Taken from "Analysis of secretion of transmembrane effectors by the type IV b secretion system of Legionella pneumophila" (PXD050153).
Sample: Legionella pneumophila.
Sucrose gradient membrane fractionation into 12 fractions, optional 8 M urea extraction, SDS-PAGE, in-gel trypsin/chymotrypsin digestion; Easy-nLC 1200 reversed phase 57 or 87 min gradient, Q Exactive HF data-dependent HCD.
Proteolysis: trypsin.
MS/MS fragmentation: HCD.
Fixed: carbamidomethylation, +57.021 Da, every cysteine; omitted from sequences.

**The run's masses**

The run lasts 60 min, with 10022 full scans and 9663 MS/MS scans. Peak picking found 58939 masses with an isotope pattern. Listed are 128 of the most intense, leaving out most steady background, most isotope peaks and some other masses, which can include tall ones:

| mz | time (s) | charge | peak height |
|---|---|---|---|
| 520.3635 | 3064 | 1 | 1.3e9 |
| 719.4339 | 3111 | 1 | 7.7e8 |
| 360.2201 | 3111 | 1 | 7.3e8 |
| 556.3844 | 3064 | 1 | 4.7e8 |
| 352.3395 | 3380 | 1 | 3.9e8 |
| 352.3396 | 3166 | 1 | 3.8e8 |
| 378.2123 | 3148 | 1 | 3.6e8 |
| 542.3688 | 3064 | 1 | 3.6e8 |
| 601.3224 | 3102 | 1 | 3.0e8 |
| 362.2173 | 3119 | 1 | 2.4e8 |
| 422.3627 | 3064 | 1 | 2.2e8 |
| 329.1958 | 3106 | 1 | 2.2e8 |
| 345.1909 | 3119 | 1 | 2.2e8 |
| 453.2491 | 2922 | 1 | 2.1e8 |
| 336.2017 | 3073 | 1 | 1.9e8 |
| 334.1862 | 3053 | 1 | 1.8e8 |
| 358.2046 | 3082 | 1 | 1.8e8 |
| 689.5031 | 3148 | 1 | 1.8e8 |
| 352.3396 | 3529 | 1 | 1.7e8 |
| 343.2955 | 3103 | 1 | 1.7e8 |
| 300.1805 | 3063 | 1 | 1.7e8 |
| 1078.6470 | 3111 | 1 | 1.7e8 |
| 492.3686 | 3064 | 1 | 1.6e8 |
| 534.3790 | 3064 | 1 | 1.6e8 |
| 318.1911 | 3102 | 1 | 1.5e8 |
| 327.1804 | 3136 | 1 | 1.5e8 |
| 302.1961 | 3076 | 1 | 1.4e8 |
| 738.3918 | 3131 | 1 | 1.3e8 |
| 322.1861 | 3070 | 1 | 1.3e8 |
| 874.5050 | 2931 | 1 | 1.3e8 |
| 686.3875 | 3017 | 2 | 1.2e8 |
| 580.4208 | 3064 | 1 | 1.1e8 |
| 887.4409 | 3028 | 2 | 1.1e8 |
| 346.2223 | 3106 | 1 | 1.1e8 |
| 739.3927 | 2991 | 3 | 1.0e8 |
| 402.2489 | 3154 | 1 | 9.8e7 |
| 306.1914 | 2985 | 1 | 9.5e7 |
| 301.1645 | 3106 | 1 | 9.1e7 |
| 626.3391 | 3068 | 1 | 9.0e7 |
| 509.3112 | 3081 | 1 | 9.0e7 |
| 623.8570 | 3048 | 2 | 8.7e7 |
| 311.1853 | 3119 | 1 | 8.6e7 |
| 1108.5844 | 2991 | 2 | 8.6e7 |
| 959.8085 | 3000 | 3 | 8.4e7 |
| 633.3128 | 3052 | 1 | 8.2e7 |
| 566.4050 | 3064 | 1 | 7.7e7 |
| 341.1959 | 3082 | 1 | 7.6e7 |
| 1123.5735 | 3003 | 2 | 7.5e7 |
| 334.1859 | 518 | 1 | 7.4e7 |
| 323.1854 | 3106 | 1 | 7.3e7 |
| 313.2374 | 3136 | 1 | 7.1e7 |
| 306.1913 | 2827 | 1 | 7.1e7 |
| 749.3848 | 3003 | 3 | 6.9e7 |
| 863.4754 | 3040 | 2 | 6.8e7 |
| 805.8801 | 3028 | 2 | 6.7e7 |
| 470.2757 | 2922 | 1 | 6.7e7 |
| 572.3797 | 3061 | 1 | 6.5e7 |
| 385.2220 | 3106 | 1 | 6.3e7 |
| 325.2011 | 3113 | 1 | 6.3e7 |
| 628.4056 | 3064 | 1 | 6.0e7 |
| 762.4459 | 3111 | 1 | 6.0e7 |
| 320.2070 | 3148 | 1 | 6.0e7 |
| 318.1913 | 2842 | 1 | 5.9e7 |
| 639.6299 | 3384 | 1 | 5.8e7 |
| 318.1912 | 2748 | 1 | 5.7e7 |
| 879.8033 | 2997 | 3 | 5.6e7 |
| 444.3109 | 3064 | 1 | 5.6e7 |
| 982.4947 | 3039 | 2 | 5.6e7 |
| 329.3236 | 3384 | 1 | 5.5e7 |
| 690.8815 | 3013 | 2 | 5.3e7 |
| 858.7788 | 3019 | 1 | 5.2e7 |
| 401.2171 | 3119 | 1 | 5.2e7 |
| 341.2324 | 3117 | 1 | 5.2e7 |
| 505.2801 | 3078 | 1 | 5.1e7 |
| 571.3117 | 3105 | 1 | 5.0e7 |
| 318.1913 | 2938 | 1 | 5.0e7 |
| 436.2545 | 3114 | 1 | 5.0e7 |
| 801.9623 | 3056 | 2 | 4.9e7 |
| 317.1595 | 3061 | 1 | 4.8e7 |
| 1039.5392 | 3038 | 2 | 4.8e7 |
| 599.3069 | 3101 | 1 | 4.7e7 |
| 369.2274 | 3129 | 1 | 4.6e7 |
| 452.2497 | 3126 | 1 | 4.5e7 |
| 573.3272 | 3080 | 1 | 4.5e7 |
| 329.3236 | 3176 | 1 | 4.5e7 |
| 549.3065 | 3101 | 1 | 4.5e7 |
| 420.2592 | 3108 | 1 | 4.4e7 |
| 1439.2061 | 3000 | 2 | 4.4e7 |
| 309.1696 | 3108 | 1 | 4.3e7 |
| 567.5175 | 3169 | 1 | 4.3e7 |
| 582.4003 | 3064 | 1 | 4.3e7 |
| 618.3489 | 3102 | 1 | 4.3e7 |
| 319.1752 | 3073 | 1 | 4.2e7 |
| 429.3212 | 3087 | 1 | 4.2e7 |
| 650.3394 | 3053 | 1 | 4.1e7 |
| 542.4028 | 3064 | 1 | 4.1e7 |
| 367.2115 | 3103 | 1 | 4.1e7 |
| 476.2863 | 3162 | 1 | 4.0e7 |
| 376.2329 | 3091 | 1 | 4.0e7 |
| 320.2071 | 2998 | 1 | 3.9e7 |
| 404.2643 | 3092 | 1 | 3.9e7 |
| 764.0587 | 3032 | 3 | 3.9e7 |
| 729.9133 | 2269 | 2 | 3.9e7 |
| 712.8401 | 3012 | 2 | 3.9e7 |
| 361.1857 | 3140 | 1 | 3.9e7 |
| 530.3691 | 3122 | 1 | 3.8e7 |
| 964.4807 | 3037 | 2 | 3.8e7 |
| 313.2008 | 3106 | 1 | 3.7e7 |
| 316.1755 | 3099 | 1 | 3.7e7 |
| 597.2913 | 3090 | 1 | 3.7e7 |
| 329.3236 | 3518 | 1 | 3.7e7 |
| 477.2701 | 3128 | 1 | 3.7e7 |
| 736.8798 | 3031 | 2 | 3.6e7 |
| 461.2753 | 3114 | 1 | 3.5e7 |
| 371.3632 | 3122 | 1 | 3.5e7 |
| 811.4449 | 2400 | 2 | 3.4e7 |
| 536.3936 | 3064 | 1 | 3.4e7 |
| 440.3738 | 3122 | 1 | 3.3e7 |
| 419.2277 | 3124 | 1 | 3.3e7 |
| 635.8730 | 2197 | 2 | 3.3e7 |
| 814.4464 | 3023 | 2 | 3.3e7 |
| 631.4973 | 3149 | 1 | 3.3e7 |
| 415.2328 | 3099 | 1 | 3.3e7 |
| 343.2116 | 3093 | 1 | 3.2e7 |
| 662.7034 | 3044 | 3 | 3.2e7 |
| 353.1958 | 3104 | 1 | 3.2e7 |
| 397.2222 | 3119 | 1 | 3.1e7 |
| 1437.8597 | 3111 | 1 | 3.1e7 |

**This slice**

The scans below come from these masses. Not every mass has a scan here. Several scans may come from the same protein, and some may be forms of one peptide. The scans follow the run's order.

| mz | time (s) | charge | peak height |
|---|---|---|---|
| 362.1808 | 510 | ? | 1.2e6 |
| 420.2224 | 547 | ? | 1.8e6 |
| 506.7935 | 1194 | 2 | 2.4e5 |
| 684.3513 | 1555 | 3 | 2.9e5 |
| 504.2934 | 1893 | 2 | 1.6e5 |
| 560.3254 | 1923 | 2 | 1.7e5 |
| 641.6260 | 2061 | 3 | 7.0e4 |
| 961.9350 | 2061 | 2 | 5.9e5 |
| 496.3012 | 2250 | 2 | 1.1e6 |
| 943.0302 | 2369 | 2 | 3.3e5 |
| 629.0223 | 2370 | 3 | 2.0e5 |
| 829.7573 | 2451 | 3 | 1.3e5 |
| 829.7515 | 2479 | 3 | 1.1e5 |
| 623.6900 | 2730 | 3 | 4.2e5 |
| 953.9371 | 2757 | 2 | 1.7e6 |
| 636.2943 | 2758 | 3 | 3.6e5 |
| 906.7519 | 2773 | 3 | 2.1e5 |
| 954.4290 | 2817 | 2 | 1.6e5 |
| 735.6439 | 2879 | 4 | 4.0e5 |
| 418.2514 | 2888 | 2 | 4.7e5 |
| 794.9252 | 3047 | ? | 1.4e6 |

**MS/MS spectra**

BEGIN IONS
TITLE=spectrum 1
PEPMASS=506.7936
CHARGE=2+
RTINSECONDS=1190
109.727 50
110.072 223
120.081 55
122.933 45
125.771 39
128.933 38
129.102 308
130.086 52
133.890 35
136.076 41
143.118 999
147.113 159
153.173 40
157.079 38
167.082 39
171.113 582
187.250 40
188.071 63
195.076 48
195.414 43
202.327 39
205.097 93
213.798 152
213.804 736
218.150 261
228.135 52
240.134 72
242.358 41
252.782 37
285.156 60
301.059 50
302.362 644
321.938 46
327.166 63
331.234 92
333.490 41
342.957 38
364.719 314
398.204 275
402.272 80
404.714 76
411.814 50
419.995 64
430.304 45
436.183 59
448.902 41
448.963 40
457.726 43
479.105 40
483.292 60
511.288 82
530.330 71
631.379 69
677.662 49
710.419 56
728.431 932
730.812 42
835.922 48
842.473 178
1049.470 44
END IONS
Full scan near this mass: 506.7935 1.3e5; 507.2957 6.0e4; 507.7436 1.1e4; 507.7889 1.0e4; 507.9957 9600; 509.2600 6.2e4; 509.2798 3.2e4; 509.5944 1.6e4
Proposed peptide: GLNPTQAIAK
Probability: 99%
Protein: Succinate dehydrogenase iron-sulfur subunit (JBJ86_08280, A0AAN5PJA6)
Ion assignments: 143.118 [a2+] | 728.431 [y7+] | 171.113 [b2+] | 364.719 [y7++] | 129.102 [y1-H2O+] | 398.204 [internal PTQA] | 218.150 [y2+] | 842.473 [y8+] | 147.113 [y1+] | 331.234 [y3+] | 511.288 [internal PTQAI] | 402.272 [y4+] | 530.330 [y5+] | 631.379 [y6+] | 327.166 [internal PTQ] | 285.156 [b3+] | 710.419 [y7-H2O+] | 130.086 [y1-NH3+] | 228.135 [internal LN]

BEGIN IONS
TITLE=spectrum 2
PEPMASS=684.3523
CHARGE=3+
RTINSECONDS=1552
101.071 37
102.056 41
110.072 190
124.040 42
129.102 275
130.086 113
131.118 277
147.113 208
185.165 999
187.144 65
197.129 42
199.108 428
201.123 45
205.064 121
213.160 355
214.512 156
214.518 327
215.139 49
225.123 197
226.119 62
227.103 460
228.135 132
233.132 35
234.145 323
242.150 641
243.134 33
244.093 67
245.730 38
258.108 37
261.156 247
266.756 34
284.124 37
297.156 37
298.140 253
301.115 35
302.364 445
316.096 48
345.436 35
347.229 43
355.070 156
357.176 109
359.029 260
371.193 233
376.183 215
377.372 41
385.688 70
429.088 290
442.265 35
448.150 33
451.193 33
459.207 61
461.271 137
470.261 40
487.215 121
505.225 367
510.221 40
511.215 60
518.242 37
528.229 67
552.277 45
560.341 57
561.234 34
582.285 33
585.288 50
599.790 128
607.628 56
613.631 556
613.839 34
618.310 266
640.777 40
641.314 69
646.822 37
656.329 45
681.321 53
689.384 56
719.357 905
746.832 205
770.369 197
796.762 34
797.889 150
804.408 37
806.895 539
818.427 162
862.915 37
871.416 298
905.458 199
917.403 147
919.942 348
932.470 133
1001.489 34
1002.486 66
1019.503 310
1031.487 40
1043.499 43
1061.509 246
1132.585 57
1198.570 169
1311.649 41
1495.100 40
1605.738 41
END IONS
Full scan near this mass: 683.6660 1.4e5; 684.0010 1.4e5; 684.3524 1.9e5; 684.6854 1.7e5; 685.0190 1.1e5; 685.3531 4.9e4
Proposed peptide: LVPEATELHEQDEVNLSK
Probability: 99%
Protein: histidine kinase (qseC, A0A129BKN8)
Ion assignments: 185.165 [a2+] | 613.631 [y16+++] | 806.895 [y14++] | 213.160 [b2+] | 919.942 [y16++] | 234.145 [y2+] | 871.416 [y15++] | 129.102 [y1-H2O+] | 298.140 [internal PEA] | 1061.509 [y9+] | 147.113 [y1+] | 110.072 [imm(H)] | 1198.570 [y10+] | 797.889 [y14-H2O++] | 461.271 [y4+] | 932.470 [y8+] | 599.790 [y10++] | 130.086 [y1-NH3+] | 641.314 [internal PEATEL] | 528.229 [internal PEATE] | 560.341 [y5+] | 689.384 [y6+] | 656.329 [y11++] | 1043.499 [y9-H2O+] | 347.229 [y3+] | 1311.649 [y11+] | 102.056 [imm(E)] | 101.071 [imm(Q)] | 804.408 [y7+]

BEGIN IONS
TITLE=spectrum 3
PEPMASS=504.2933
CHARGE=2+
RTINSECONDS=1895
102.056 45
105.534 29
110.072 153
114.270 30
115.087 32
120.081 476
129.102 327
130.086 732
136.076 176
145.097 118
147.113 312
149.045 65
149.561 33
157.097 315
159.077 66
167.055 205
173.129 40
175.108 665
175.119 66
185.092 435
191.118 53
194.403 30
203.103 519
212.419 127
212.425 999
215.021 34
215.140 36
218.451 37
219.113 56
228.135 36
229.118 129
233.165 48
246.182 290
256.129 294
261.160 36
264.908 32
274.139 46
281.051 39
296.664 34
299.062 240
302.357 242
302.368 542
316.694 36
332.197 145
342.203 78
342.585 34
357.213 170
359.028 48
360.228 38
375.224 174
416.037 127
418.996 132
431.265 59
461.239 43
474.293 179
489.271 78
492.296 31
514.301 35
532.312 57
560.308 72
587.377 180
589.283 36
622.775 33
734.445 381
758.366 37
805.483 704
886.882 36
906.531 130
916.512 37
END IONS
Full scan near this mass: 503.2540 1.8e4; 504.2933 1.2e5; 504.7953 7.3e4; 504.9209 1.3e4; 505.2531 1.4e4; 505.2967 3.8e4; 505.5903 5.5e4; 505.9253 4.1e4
Proposed peptide: TTAFLVEVK
Probability: 99%
Protein: Protein-export protein SecB (secB, Q5ZT57)
Ion assignments: 130.086 [y1-NH3+] | 805.483 [y7+] | 175.108 [a2+] | 203.103 [b2+] | 120.081 [imm(F)] | 185.092 [b2-H2O+] | 734.445 [y6+] | 129.102 [y1-H2O+] | 147.113 [y1+] | 256.129 [b3-H2O+] | 246.182 [y2+] | 587.377 [y5+] | 474.293 [y4+] | 375.224 [y3+] | 357.213 [y3-H2O+] | 332.197 [internal AFL] | 906.531 [y8+] | 229.118 [internal VE] | 342.203 [internal LVE] | 489.271 [internal FLVE] | 431.265 [internal AFLV] | 219.113 [internal AF] | 191.118 [internal AF-CO] | 233.165 [internal FL-CO] | 274.139 [b3+] | 102.056 [imm(E)] | 360.228 [internal FLV] | 261.160 [internal FL]

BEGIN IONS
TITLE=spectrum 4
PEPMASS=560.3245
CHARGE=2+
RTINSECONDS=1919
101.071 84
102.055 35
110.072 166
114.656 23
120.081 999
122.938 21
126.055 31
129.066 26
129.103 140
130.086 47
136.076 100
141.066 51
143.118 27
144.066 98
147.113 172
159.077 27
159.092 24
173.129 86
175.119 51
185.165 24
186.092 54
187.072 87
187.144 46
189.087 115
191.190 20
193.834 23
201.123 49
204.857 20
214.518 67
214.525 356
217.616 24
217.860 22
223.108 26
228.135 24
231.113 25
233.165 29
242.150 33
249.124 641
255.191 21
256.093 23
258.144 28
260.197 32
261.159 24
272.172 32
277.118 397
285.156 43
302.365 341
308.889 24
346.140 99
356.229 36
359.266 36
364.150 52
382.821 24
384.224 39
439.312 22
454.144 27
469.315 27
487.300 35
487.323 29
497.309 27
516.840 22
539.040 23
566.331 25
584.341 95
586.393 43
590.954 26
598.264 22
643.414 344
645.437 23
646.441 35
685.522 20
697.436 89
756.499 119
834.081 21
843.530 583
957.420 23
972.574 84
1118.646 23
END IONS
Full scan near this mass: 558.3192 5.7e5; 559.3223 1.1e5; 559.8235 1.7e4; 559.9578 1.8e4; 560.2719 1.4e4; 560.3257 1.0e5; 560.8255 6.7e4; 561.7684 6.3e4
Proposed peptide: FESLGVQVIK
Probability: 99%
Protein: Mercuric reductase (JBJ86_03060, A0AAN5T0P2)
Ion assignments: 120.081 [imm(F)] | 249.124 [a2+] | 843.530 [y8+] | 277.118 [b2+] | 643.414 [y6+] | 147.113 [y1+] | 129.103 [y1-H2O+] | 756.499 [y7+] | 346.140 [b3-H2O+] | 173.129 [internal SL-CO] | 972.574 [y9+] | 101.071 [imm(Q)] | 364.150 [b3+] | 201.123 [internal SL] | 130.086 [y1-NH3+] | 586.393 [y5+] | 285.156 [internal GVQ] | 384.224 [internal GVQV] | 359.266 [y3+] | 102.055 [imm(E)] | 260.197 [y2+] | 487.323 [y4+] | 258.144 [internal SLG] | 469.315 [y4-H2O+] | 228.135 [internal VQ]

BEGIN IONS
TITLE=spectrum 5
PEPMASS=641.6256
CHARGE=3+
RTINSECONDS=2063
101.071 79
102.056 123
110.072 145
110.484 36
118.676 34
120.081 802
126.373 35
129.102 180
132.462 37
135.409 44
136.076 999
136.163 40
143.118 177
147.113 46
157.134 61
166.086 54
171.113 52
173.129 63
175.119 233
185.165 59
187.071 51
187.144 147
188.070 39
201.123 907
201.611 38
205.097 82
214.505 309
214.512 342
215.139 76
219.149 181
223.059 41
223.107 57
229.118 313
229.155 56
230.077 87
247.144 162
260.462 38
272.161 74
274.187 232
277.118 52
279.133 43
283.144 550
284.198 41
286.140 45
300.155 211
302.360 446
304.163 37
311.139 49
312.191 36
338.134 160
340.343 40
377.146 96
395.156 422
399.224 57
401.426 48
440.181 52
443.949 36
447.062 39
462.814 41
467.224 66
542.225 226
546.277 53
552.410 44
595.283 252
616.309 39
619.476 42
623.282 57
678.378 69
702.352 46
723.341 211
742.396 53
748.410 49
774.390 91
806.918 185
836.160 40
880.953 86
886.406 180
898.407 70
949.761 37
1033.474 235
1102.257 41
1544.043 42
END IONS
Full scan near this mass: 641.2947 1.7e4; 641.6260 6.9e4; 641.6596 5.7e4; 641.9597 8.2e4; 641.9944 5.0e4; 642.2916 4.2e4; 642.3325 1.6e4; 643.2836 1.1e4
Proposed peptide: DLAVDM[Oxidation]TQFYQQYER
Probability: 99%
Protein: Succinate dehydrogenase iron-sulfur subunit (JBJ86_08280, A0AAN5PJA6)
Ion assignments: 136.076 [imm(Y)] | 201.123 [a2+] | 120.081 [imm(F)] | 283.144 [internal FY-CO] | 229.118 [b2+] | 595.283 [y4+] | 1033.474 [y7+] | 175.119 [y1+] | 300.155 [b3+] | 723.341 [y5+] | 886.406 [y6+] | 143.118 [internal AV-CO] | 102.056 [imm(E)] | 377.146 [internal M[Oxidation]TQ] | 101.071 [imm(Q)] | 272.161 [a3+] | 467.224 [y3+] | 623.282 [y9-NH3++] | 399.224 [b4+] | 171.113 [internal AV] | 311.139 [internal FY] | 286.140 [internal AVD] | 284.198 [internal LAV] | 304.163 [y2+]

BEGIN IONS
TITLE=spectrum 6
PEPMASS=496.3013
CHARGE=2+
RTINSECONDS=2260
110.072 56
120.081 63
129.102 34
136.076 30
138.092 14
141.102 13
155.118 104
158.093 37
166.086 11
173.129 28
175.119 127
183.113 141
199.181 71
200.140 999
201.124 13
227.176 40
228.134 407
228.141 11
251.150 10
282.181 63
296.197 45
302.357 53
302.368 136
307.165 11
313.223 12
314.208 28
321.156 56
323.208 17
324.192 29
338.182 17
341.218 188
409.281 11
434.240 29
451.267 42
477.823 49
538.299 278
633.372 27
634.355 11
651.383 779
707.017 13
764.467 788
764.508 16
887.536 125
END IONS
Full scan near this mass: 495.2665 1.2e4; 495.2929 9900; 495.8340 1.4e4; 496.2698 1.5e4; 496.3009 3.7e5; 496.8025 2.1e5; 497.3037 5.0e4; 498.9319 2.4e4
Proposed peptide: NLILSIYR
Probability: 99%
Protein: Succinate dehydrogenase iron-sulfur subunit (JBJ86_08280, A0AAN5PJA6)
Ion assignments: 200.140 [a2+] | 764.467 [y6+] | 651.383 [y5+] | 228.134 [b2+] | 538.299 [y4+] | 341.218 [b3+] | 183.113 [internal LS-H2O] | 175.119 [y1+] | 199.181 [internal LI-CO] | 321.156 [y2-NH3+] | 296.197 [internal ILS-H2O] | 451.267 [y3+] | 227.176 [internal LI] | 158.093 [y1-NH3+] | 136.076 [imm(Y)] | 324.192 [b3-NH3+] | 434.240 [y3-NH3+] | 173.129 [internal LS-CO] | 314.208 [internal ILS] | 633.372 [y5-H2O+] | 323.208 [b3-H2O+] | 338.182 [y2+] | 201.124 [internal LS] | 313.223 [a3+] | 634.355 [y5-NH3+]

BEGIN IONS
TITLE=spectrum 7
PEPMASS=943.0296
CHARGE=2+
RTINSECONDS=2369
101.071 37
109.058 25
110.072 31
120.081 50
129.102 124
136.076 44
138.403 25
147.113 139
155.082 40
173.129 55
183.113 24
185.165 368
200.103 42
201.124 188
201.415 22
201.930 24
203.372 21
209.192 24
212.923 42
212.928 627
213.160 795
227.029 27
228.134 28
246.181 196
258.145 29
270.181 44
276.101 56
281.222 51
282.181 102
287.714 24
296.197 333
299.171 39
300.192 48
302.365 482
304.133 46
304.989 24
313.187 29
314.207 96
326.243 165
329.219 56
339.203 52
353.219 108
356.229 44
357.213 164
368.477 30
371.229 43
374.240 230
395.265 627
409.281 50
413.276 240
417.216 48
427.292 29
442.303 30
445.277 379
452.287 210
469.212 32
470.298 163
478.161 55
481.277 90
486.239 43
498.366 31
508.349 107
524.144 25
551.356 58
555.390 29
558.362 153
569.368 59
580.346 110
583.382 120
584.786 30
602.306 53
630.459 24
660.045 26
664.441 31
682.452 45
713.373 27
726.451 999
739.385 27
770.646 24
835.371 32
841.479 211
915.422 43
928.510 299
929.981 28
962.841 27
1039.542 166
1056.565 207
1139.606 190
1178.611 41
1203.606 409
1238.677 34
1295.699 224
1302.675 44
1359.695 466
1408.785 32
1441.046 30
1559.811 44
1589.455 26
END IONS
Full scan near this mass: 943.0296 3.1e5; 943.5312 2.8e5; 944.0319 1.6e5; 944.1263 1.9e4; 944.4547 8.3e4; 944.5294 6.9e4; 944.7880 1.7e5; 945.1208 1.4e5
Proposed peptide: LVISLGVM[Oxidation]QSDPALAQVK
Probability: 99%
Protein: DUF502 domain-containing protein (C3928_07430, A0A2S6EZH2)
Ion assignments: 726.451 [y7+] | 213.160 [b2+] | 395.265 [b4-H2O+] | 1359.695 [y13+] | 1203.606 [y11+] | 445.277 [y4+] | 185.165 [a2+] | 296.197 [internal ISL-H2O] | 928.510 [y9+] | 413.276 [b4+] | 374.240 [y3+] | 1295.699 [y13-CH4SO+] | 841.479 [y8+] | 1056.565 [y10+] | 246.181 [y2+] | 1139.606 [y11-CH4SO+] | 201.124 [internal IS] | 1039.542 [y10-NH3+] | 326.243 [b3+] | 357.213 [y3-NH3+] | 558.362 [y5+] | 147.113 [y1+] | 129.102 [y1-H2O+] | 583.382 [b6+] | 580.346 [internal PALAQV] | 353.219 [internal PALA] | 508.349 [b5-H2O+] | 282.181 [internal PAL] | 314.207 [internal ISL] | 481.277 [internal PALAQ] | 276.101 [internal M[Oxidation]Q] | 173.129 [internal IS-CO] | 478.161 [internal M[Oxidation]QSD] | 602.306 [y11++] | 300.192 [internal VIS] | 417.216 [internal LGVM[Oxidation]] | 304.133 [internal GVM[Oxidation]] | 682.452 [b7+] | 1302.675 [y12+] | 270.181 [internal LGV] | 356.229 [y3-H2O+] | 1559.811 [y15+] | 371.229 [internal ISLG] | 200.103 [internal AQ] | 299.171 [internal AQV] | 101.071 [imm(Q)] | 1238.677 [y12-CH4SO+] | 1408.785 [y14-CH4SO+] | 664.441 [b7-H2O+] | 555.390 [a6+] | 258.145 [internal SLG] | 313.187 [internal LAQ] | 228.134 [internal QV] | 183.113 [internal IS-H2O]

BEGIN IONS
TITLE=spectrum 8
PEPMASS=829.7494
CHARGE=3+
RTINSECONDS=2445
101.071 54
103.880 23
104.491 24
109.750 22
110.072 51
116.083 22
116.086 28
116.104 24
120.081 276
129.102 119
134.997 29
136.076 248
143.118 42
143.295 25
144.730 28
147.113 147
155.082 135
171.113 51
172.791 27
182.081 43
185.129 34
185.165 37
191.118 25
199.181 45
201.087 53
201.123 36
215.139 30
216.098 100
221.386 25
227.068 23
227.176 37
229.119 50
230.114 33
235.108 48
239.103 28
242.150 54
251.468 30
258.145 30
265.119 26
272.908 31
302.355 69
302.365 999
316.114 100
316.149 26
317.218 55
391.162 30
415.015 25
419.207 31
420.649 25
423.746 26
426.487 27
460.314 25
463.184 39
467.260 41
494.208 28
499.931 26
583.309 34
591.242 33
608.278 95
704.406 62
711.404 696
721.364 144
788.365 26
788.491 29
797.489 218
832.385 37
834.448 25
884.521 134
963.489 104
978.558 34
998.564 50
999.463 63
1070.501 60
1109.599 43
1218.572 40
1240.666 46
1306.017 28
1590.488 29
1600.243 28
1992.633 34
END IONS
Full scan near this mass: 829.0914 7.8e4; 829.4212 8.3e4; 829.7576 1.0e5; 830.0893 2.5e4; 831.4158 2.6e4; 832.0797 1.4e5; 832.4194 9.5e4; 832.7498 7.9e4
Proposed peptide: HNNEIILEVCDN[Deamidated]GPGIPPELQK
Probability: 65%
Close rivals: HNNEIILEVCDNGPGIPPELQK as its M+1 isotope (25%)
The extra dalton could be deamidation or an isotope peak.
Protein: histidine kinase (qseC, A0A129BKN8)
Ion assignments for the first candidate: 711.404 [y6+] | 147.113 [y1+] | 721.364 [b6+] | 129.102 [y1-H2O+] | 963.489 [b8+] | 608.278 [b5+] | 101.071 [imm(Q)] | 110.072 [imm(H)] | 978.558 [y9+] | 258.145 [y2-NH3+] | 834.448 [b7+]

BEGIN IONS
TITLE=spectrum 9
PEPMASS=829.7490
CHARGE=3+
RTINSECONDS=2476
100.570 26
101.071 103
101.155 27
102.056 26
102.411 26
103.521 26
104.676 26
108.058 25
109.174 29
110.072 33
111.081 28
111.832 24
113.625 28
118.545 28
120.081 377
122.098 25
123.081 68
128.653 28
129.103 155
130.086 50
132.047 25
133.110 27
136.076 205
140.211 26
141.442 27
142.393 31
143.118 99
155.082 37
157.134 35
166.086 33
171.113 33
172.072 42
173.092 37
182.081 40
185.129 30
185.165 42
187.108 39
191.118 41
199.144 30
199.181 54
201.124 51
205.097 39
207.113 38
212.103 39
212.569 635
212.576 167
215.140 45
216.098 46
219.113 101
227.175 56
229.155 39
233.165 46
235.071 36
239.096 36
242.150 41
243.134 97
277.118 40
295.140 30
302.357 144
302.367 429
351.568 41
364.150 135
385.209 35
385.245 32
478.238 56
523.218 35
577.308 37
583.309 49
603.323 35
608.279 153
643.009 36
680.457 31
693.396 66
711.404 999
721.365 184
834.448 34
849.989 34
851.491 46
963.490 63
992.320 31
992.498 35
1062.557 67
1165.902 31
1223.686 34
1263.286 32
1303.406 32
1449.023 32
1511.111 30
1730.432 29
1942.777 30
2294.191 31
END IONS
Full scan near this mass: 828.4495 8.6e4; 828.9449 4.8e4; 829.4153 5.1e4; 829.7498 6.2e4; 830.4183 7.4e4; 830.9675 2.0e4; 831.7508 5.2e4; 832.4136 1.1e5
Proposed peptide: HNNEIILEVCDN[Deamidated]GPGIPPELQK
Probability: 65%
Close rivals: HNNEIILEVCDNGPGIPPELQK as its M+1 isotope (20%)
The extra dalton could be deamidation or an isotope peak.
Protein: histidine kinase (qseC, A0A129BKN8)
Ion assignments for the first candidate: 711.404 [y6+] | 721.365 [b6+] | 129.103 [y1-H2O+] | 608.279 [b5+] | 101.071 [imm(Q)] | 1062.557 [b9+] | 693.396 [y6-H2O+] | 963.490 [b8+] | 130.086 [y1-NH3+] | 212.103 [internal GPG] | 239.096 [b4-H2O++] | 834.448 [b7+] | 110.072 [imm(H)] | 102.056 [imm(E)]

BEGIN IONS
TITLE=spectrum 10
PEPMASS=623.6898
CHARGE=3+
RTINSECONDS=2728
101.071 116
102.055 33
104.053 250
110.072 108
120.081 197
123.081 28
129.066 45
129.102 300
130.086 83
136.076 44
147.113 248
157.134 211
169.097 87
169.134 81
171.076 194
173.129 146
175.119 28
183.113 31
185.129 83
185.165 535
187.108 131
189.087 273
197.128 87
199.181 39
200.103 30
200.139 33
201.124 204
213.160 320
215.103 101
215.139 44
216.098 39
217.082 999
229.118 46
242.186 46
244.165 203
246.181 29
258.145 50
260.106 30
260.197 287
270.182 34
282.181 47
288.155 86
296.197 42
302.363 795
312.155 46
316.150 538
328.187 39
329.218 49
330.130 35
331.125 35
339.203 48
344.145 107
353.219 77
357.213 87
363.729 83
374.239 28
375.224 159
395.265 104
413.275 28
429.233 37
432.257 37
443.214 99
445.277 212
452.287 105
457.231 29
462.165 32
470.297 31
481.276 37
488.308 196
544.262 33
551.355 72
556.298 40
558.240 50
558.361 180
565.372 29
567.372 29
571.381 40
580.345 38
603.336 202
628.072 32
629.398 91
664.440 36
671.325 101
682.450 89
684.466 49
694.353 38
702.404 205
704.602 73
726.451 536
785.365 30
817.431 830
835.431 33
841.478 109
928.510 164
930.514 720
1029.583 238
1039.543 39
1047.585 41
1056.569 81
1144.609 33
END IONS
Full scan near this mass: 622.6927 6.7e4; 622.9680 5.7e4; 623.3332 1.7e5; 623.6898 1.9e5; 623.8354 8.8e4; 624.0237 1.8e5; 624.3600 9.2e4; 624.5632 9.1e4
Against scan 7, the neutral mass is about 16.00 Da lighter. Shared peaks include scan 7's y2+, y3+, y4+, y5+, y7+, y8+, y9+ and y10+.
Proposed peptide: LVISLGVMQSDPALAQVK
Probability: 98%
Protein: DUF502 domain-containing protein (C3928_07430, A0A2S6EZH2)
Ion assignments: 726.451 [y7+] | 185.165 [a2+] | 213.160 [b2+] | 129.102 [y1-H2O+] | 104.053 [imm(M)] | 147.113 [y1+] | 445.277 [y4+] | 558.361 [y5+] | 928.510 [y9+] | 101.071 [imm(Q)] | 841.478 [y8+] | 395.265 [b4-H2O+] | 629.398 [y6+] | 682.450 [b7+] | 357.213 [y3-NH3+] | 130.086 [y1-NH3+] | 363.729 [y7++] | 1056.569 [y10+] | 353.219 [internal PALA] | 258.145 [internal SLG] | 282.181 [internal PAL] | 1039.543 [y10-NH3+] | 580.345 [internal PALAQV] | 481.276 [internal PALAQ] | 664.440 [b7-H2O+] | 331.125 [internal QSD] | 270.182 [internal LGV] | 462.165 [internal MQSD] | 565.372 [b6-H2O+] | 246.181 [y2+] | 374.239 [y3+] | 413.275 [b4+]

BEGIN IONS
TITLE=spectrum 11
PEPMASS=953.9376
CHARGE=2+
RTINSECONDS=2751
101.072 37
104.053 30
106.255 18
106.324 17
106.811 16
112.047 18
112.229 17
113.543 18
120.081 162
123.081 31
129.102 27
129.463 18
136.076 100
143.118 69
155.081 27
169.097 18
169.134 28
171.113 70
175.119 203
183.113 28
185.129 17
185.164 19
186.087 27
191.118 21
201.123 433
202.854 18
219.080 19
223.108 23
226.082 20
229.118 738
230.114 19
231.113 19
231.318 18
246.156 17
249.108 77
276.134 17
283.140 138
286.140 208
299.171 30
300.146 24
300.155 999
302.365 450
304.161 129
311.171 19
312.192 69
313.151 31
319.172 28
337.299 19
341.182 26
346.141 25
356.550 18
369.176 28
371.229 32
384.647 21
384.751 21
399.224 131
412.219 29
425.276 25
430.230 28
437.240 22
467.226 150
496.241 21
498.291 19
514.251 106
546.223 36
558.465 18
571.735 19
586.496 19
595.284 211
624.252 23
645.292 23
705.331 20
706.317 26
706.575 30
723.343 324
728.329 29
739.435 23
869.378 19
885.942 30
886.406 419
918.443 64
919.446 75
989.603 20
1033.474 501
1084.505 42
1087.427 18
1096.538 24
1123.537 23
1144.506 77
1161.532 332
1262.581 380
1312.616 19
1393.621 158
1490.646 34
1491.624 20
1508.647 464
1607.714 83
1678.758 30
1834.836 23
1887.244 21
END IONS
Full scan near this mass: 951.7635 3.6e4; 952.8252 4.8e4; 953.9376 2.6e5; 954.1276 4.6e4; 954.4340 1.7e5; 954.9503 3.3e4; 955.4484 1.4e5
Relative to scan 5, the neutral mass is about 15.99 Da lighter. Recurring here: that scan's b4+, y1+, y2+, y3+, y4+, y5+, y6+ and y7+.
Proposed peptide: DLAVDMTQFYQQYER
Probability: 99%
Protein: Succinate dehydrogenase iron-sulfur subunit (JBJ86_08280, A0AAN5PJA6)
Ion assignments: 300.155 [b3+] | 229.118 [b2+] | 1033.474 [y7+] | 1508.647 [y11+] | 201.123 [a2+] | 886.406 [y6+] | 1262.581 [y9+] | 1161.532 [y8+] | 723.343 [y5+] | 595.284 [y4+] | 286.140 [internal AVD] | 175.119 [y1+] | 120.081 [imm(F)] | 1393.621 [y10+] | 467.226 [y3+] | 399.224 [b4+] | 304.161 [y2+] | 514.251 [b5+] | 136.076 [imm(Y)] | 1607.714 [y12+] | 1144.506 [y8-NH3+] | 171.113 [internal AV] | 143.118 [internal AV-CO] | 101.072 [imm(Q)] | 1490.646 [y11-H2O+] | 371.229 [a4+] | 1678.758 [y13+] | 104.053 [imm(M)] | 728.329 [b7-H2O+] | 706.317 [y5-NH3+] | 346.141 [internal VDM] | 645.292 [b6+] | 496.241 [b5-H2O+] | 1491.624 [y11-NH3+] | 705.331 [y5-H2O+] | 230.114 [internal TQ] | 869.378 [y6-NH3+] | 276.134 [internal QF] | 185.129 [internal LA]

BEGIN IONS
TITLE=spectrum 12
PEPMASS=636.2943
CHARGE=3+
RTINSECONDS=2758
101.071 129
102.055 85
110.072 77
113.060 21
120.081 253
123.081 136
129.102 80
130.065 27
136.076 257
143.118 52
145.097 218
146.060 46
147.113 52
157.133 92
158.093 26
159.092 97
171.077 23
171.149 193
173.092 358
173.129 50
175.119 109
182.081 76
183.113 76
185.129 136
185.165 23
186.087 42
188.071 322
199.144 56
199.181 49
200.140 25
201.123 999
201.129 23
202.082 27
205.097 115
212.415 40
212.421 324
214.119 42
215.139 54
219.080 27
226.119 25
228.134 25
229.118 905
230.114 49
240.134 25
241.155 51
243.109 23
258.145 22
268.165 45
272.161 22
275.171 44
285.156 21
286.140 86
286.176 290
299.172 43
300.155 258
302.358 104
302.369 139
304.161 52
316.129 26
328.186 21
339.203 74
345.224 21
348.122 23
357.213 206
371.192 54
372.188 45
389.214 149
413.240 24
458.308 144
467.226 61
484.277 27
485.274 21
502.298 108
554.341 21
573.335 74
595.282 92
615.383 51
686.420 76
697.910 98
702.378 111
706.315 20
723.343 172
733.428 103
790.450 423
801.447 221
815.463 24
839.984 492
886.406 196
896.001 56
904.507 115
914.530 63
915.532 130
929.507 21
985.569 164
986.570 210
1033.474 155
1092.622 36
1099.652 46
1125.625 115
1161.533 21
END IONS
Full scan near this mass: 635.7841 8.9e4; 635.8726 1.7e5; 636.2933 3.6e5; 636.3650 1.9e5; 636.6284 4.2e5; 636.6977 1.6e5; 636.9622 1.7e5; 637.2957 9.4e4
The same neutral mass as scan 11, in a different charge state and at about the same time. Recurring here: scan 11's y1+, y2+, y3+, y4+, y5+, y6+, y7+ and y8+.
Proposed peptide: DLAVDMTQFYQQYER
Probability: 99%
Protein: Succinate dehydrogenase iron-sulfur subunit (JBJ86_08280, A0AAN5PJA6)
Ion assignments: 201.123 [a2+] | 229.118 [b2+] | 300.155 [b3+] | 136.076 [imm(Y)] | 120.081 [imm(F)] | 886.406 [y6+] | 723.343 [y5+] | 1033.474 [y7+] | 101.071 [imm(Q)] | 175.119 [y1+] | 595.282 [y4+] | 286.140 [internal AVD] | 102.055 [imm(E)] | 467.226 [y3+] | 304.161 [y2+] | 158.093 [y1-NH3+] | 348.122 [internal DMT] | 272.161 [a3+] | 1161.533 [y8+] | 706.315 [y5-NH3+]
Looks chimeric with: TAIAIDAIINQK (2+), giving 147.113 [y1+] | 173.092 [b2+] | 275.171 [y2+] | 286.176 [b3+] | 357.213 [b4+] | 389.214 [y3+] | 502.298 [y4+] | 615.383 [y5+] | 686.420 [y6+] | 801.447 [y7+] | 914.530 [y8+] | 985.569 [y9+]

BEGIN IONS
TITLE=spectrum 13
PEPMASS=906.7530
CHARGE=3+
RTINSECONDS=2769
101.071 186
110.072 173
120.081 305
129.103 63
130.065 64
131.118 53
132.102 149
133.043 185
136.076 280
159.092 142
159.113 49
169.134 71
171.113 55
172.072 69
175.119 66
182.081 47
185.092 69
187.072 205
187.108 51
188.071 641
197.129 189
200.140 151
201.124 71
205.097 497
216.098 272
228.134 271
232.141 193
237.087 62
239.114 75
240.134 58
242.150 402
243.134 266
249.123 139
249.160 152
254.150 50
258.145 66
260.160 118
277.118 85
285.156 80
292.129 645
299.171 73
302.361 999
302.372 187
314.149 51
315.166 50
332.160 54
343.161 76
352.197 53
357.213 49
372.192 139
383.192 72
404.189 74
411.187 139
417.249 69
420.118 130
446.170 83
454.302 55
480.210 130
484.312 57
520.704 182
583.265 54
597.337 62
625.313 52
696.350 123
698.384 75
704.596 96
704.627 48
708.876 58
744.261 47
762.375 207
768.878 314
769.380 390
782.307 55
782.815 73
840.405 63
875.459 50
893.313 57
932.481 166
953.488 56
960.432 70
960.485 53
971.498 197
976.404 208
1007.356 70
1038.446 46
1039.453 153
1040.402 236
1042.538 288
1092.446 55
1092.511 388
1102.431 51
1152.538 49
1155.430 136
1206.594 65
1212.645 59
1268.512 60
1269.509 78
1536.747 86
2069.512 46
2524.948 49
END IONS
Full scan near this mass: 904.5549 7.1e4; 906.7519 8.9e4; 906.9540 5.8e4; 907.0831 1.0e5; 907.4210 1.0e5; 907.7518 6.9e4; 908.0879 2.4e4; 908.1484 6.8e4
Proposed peptide: EGVCGSDGMNINGTNGLACITHISQL
Probability: 45%
Close rivals: EGVCGSDGMNINGTNGLACITHLSQL (45%)
The sequence fits with Ile and with Leu.
Protein: Succinate dehydrogenase iron-sulfur subunit (JBJ86_08280, A0AAN5PJA6)
Ion assignments for the first candidate: 242.150 [y2-H2O+] | 1042.538 [y9+] | 243.134 [y2-NH3+] | 187.072 [b2+] | 971.498 [y8+] | 101.071 [imm(Q)] | 133.043 [imm(C(cam))] | 110.072 [imm(H)] | 132.102 [y1+] | 260.160 [y2+] | 446.170 [b4+] | 698.384 [y6+] | 299.171 [y5++] | 1007.356 [b10+] | 258.145 [a3+] | 597.337 [y5+] | 1212.645 [y11+] | 893.313 [b9+] | 953.488 [y8-H2O+] | 1102.431 [b11-H2O+] | 744.261 [b8-H2O+]

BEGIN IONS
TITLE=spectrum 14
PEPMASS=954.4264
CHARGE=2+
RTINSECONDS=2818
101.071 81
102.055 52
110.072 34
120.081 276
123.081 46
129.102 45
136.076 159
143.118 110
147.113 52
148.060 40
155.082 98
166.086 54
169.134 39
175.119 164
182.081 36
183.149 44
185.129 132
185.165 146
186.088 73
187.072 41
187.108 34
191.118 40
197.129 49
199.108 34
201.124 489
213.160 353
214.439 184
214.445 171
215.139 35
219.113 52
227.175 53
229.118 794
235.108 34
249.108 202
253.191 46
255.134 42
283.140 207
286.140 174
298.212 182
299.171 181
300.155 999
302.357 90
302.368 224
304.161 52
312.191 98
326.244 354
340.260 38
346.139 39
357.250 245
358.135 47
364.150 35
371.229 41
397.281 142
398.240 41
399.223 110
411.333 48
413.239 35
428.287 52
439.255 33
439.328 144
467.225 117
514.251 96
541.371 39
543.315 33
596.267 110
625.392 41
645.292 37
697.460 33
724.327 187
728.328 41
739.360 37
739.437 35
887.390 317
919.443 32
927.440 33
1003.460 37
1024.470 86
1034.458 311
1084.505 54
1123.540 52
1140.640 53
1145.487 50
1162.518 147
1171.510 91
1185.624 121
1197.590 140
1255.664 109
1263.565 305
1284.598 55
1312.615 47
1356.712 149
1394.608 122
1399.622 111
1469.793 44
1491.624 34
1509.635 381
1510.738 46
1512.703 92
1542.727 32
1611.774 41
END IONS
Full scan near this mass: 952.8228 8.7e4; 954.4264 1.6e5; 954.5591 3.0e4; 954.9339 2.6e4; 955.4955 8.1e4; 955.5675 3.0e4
Against scan 12, the neutral mass is about 0.98 Da heavier. Shared peaks include scan 12's b2+, b3+, y1+, y2+ and y3+. Moved by the same mass: that scan's y4+ to 596.267, y5+ to 724.327, y6+ to 887.390, y7+ to 1034.458, y8+ to 1162.518.
Proposed peptide: DLAVDMTQFYQQ[Deamidated]YER
Probability: 95%
Protein: Succinate dehydrogenase iron-sulfur subunit (JBJ86_08280, A0AAN5PJA6)
Ion assignments: 300.155 [b3+] | 229.118 [b2+] | 201.124 [a2+] | 1509.635 [y11+] | 887.390 [y6+] | 1034.458 [y7+] | 1263.565 [y9+] | 120.081 [imm(F)] | 724.327 [y5+] | 286.140 [internal AVD] | 175.119 [y1+] | 136.076 [imm(Y)] | 1162.518 [y8+] | 185.129 [internal LA] | 1394.608 [y10+] | 467.225 [y3+] | 399.223 [b4+] | 596.267 [y4+] | 514.251 [b5+] | 101.071 [imm(Q)] | 304.161 [y2+] | 102.055 [imm(E)] | 1145.487 [y8-NH3+] | 371.229 [a4+] | 728.328 [b7-H2O+] | 1003.460 [b9-H2O+] | 645.292 [b6+] | 1491.624 [y11-H2O+]

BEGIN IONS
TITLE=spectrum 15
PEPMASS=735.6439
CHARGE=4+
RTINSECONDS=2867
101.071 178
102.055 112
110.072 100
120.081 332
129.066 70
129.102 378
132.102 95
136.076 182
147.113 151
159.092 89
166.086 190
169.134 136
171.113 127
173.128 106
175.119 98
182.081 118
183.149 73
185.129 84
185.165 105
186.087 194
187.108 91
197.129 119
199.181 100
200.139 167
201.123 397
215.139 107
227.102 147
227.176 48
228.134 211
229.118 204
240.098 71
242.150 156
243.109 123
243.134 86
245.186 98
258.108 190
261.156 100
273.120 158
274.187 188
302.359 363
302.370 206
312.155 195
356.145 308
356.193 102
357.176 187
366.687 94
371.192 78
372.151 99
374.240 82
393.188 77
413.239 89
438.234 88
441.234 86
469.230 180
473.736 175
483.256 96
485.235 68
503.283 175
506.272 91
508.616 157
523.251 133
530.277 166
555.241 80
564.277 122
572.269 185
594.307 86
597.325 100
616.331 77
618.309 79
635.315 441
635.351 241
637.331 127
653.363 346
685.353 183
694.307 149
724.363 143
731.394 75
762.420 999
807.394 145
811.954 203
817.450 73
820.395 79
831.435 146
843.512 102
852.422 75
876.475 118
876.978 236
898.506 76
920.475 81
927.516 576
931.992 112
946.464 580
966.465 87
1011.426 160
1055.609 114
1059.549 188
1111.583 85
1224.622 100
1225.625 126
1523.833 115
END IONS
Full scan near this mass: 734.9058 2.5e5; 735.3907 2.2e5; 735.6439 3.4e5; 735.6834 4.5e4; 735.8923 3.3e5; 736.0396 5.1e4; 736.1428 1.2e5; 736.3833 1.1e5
Proposed peptide: APSHLEPVDLQEVPEEIKPVIDELNK as its M+1 isotope
Probability: 99%
Protein: histidine kinase (qseC, A0A129BKN8)
Ion assignments: 762.420 [y13++] | 946.464 [b9+] | 927.516 [y8+] | 635.315 [b6+] | 129.102 [y1-H2O+] | 356.145 [internal PEE] | 876.978 [y15++ iso1] | 228.134 [a3+] | 811.954 [y14++] | 312.155 [internal PVD] | 1059.549 [b10+] | 357.176 [internal DLQ] | 469.230 [internal PEEI] | 101.071 [imm(Q)] | 473.736 [b9++] | 503.283 [y4+] | 530.277 [b10++] | 508.616 [y13+++] | 147.113 [y1+] | 831.435 [b8+] | 564.277 [internal PSHLE] | 876.475 [y15++] | 1523.833 [y13+] | 1055.609 [y9+] | 931.992 [y16-NH3++] | 102.055 [imm(E)] | 110.072 [imm(H)] | 597.325 [internal PEEIK] | 261.156 [y2+] | 366.687 [b7++] | 506.272 [b5+] | 594.307 [b11++] | 374.240 [y3+] | 618.309 [y5+] | 371.192 [internal LQE] | 393.188 [b4+] | 731.394 [y6+]

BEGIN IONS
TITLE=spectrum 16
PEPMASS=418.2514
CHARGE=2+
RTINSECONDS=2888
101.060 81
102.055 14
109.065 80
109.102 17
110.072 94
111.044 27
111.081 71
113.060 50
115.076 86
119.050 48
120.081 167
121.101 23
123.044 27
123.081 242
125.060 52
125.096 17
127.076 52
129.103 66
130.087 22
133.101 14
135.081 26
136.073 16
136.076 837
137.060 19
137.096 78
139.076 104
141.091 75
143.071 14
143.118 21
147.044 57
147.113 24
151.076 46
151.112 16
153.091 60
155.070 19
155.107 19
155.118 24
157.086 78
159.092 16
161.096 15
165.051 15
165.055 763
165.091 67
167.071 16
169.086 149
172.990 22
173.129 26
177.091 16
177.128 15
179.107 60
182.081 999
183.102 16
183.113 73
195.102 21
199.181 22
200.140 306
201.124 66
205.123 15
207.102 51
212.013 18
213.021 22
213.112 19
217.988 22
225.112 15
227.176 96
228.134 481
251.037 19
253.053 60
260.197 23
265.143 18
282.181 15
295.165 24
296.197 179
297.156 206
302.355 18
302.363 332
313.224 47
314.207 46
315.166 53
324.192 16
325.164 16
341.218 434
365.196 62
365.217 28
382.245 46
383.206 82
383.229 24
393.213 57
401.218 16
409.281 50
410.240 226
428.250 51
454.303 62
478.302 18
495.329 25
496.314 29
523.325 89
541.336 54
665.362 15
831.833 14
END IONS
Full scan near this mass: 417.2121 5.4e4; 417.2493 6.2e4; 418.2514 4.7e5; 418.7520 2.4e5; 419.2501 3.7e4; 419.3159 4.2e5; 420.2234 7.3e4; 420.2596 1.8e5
Compared with scan 6, the neutral mass is about 156.10 Da lighter. The peaks in common include scan 6's b2+ and b3+. Shifted by that mass: that scan's y2+ to 182.081 (y1+ here), y3+ to 295.165 (y2+ here).
Proposed peptide: NLILSIY
Probability: 95%
Protein: Succinate dehydrogenase iron-sulfur subunit (JBJ86_08280, A0AAN5PJA6)
Ion assignments: 182.081 [y1+] | 136.076 [imm(Y)] | 228.134 [b2+] | 341.218 [b3+] | 200.140 [a2+] | 296.197 [internal ILS-H2O] | 523.325 [b5-H2O+] | 454.303 [b4+] | 541.336 [b5+] | 313.224 [a3+] | 314.207 [internal ILS] | 295.165 [y2+] | 324.192 [b3-NH3+]

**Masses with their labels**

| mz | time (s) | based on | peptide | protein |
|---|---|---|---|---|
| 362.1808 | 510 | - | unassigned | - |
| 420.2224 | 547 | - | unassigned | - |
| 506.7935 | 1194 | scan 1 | GLNPTQAIAK | Succinate dehydrogenase iron-sulfur subunit (A0AAN5PJA6) |
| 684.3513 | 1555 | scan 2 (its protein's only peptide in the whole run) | LVPEATELHEQDEVNLSK | qseC (rests on one peptide) |
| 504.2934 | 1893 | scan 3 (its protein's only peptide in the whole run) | TTAFLVEVK | secB (rests on one peptide) |
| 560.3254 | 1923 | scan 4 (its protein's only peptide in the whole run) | FESLGVQVIK | Mercuric reductase (A0AAN5T0P2) (rests on one peptide) |
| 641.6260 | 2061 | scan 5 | DLAVDM[Oxidation]TQFYQQYER | Succinate dehydrogenase iron-sulfur subunit (A0AAN5PJA6) |
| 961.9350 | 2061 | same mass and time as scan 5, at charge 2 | DLAVDM[Oxidation]TQFYQQYER | Succinate dehydrogenase iron-sulfur subunit (A0AAN5PJA6) |
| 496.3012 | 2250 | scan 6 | NLILSIYR | Succinate dehydrogenase iron-sulfur subunit (A0AAN5PJA6) |
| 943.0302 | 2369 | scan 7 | LVISLGVM[Oxidation]QSDPALAQVK | DUF502 domain-containing protein (A0A2S6EZH2) |
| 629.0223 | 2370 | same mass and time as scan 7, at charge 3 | LVISLGVM[Oxidation]QSDPALAQVK | DUF502 domain-containing protein (A0A2S6EZH2) |
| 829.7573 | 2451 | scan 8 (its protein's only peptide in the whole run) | HNNEIILEVCDN[Deamidated]GPGIPPELQK (uncertain) | qseC (rests on one peptide) |
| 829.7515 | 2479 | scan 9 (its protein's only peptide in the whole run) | HNNEIILEVCDN[Deamidated]GPGIPPELQK (uncertain) | qseC (rests on one peptide) |
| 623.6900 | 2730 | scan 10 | LVISLGVMQSDPALAQVK | DUF502 domain-containing protein (A0A2S6EZH2) |
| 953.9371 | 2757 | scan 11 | DLAVDMTQFYQQYER | Succinate dehydrogenase iron-sulfur subunit (A0AAN5PJA6) |
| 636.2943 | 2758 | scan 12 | DLAVDMTQFYQQYER | Succinate dehydrogenase iron-sulfur subunit (A0AAN5PJA6) |
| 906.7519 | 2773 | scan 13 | EGVCGSDGMNINGTNGLACITHISQL (I or L uncertain) | Succinate dehydrogenase iron-sulfur subunit (A0AAN5PJA6) |
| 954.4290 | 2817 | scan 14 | DLAVDMTQFYQQ[Deamidated]YER | Succinate dehydrogenase iron-sulfur subunit (A0AAN5PJA6) |
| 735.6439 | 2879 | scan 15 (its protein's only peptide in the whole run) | APSHLEPVDLQEVPEEIKPVIDELNK as its M+1 isotope | qseC (rests on one peptide) |
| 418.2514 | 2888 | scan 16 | NLILSIY | Succinate dehydrogenase iron-sulfur subunit (A0AAN5PJA6) |
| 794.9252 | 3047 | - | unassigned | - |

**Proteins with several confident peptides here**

- Scans 1, 5, 6, 11, 12, 13, 14 and 16: 5 peptides of Succinate dehydrogenase iron-sulfur subunit (JBJ86_08280, A0AAN5PJA6). These scans cover residues 6-13, 62-87, 105-119 and 221-230 of its 240 residues.
- Scans 2, 8, 9 and 15: 3 peptides of histidine kinase (qseC, A0A129BKN8). These scans cover residues 210-235, 308-325 and 391-412 of its 471 residues.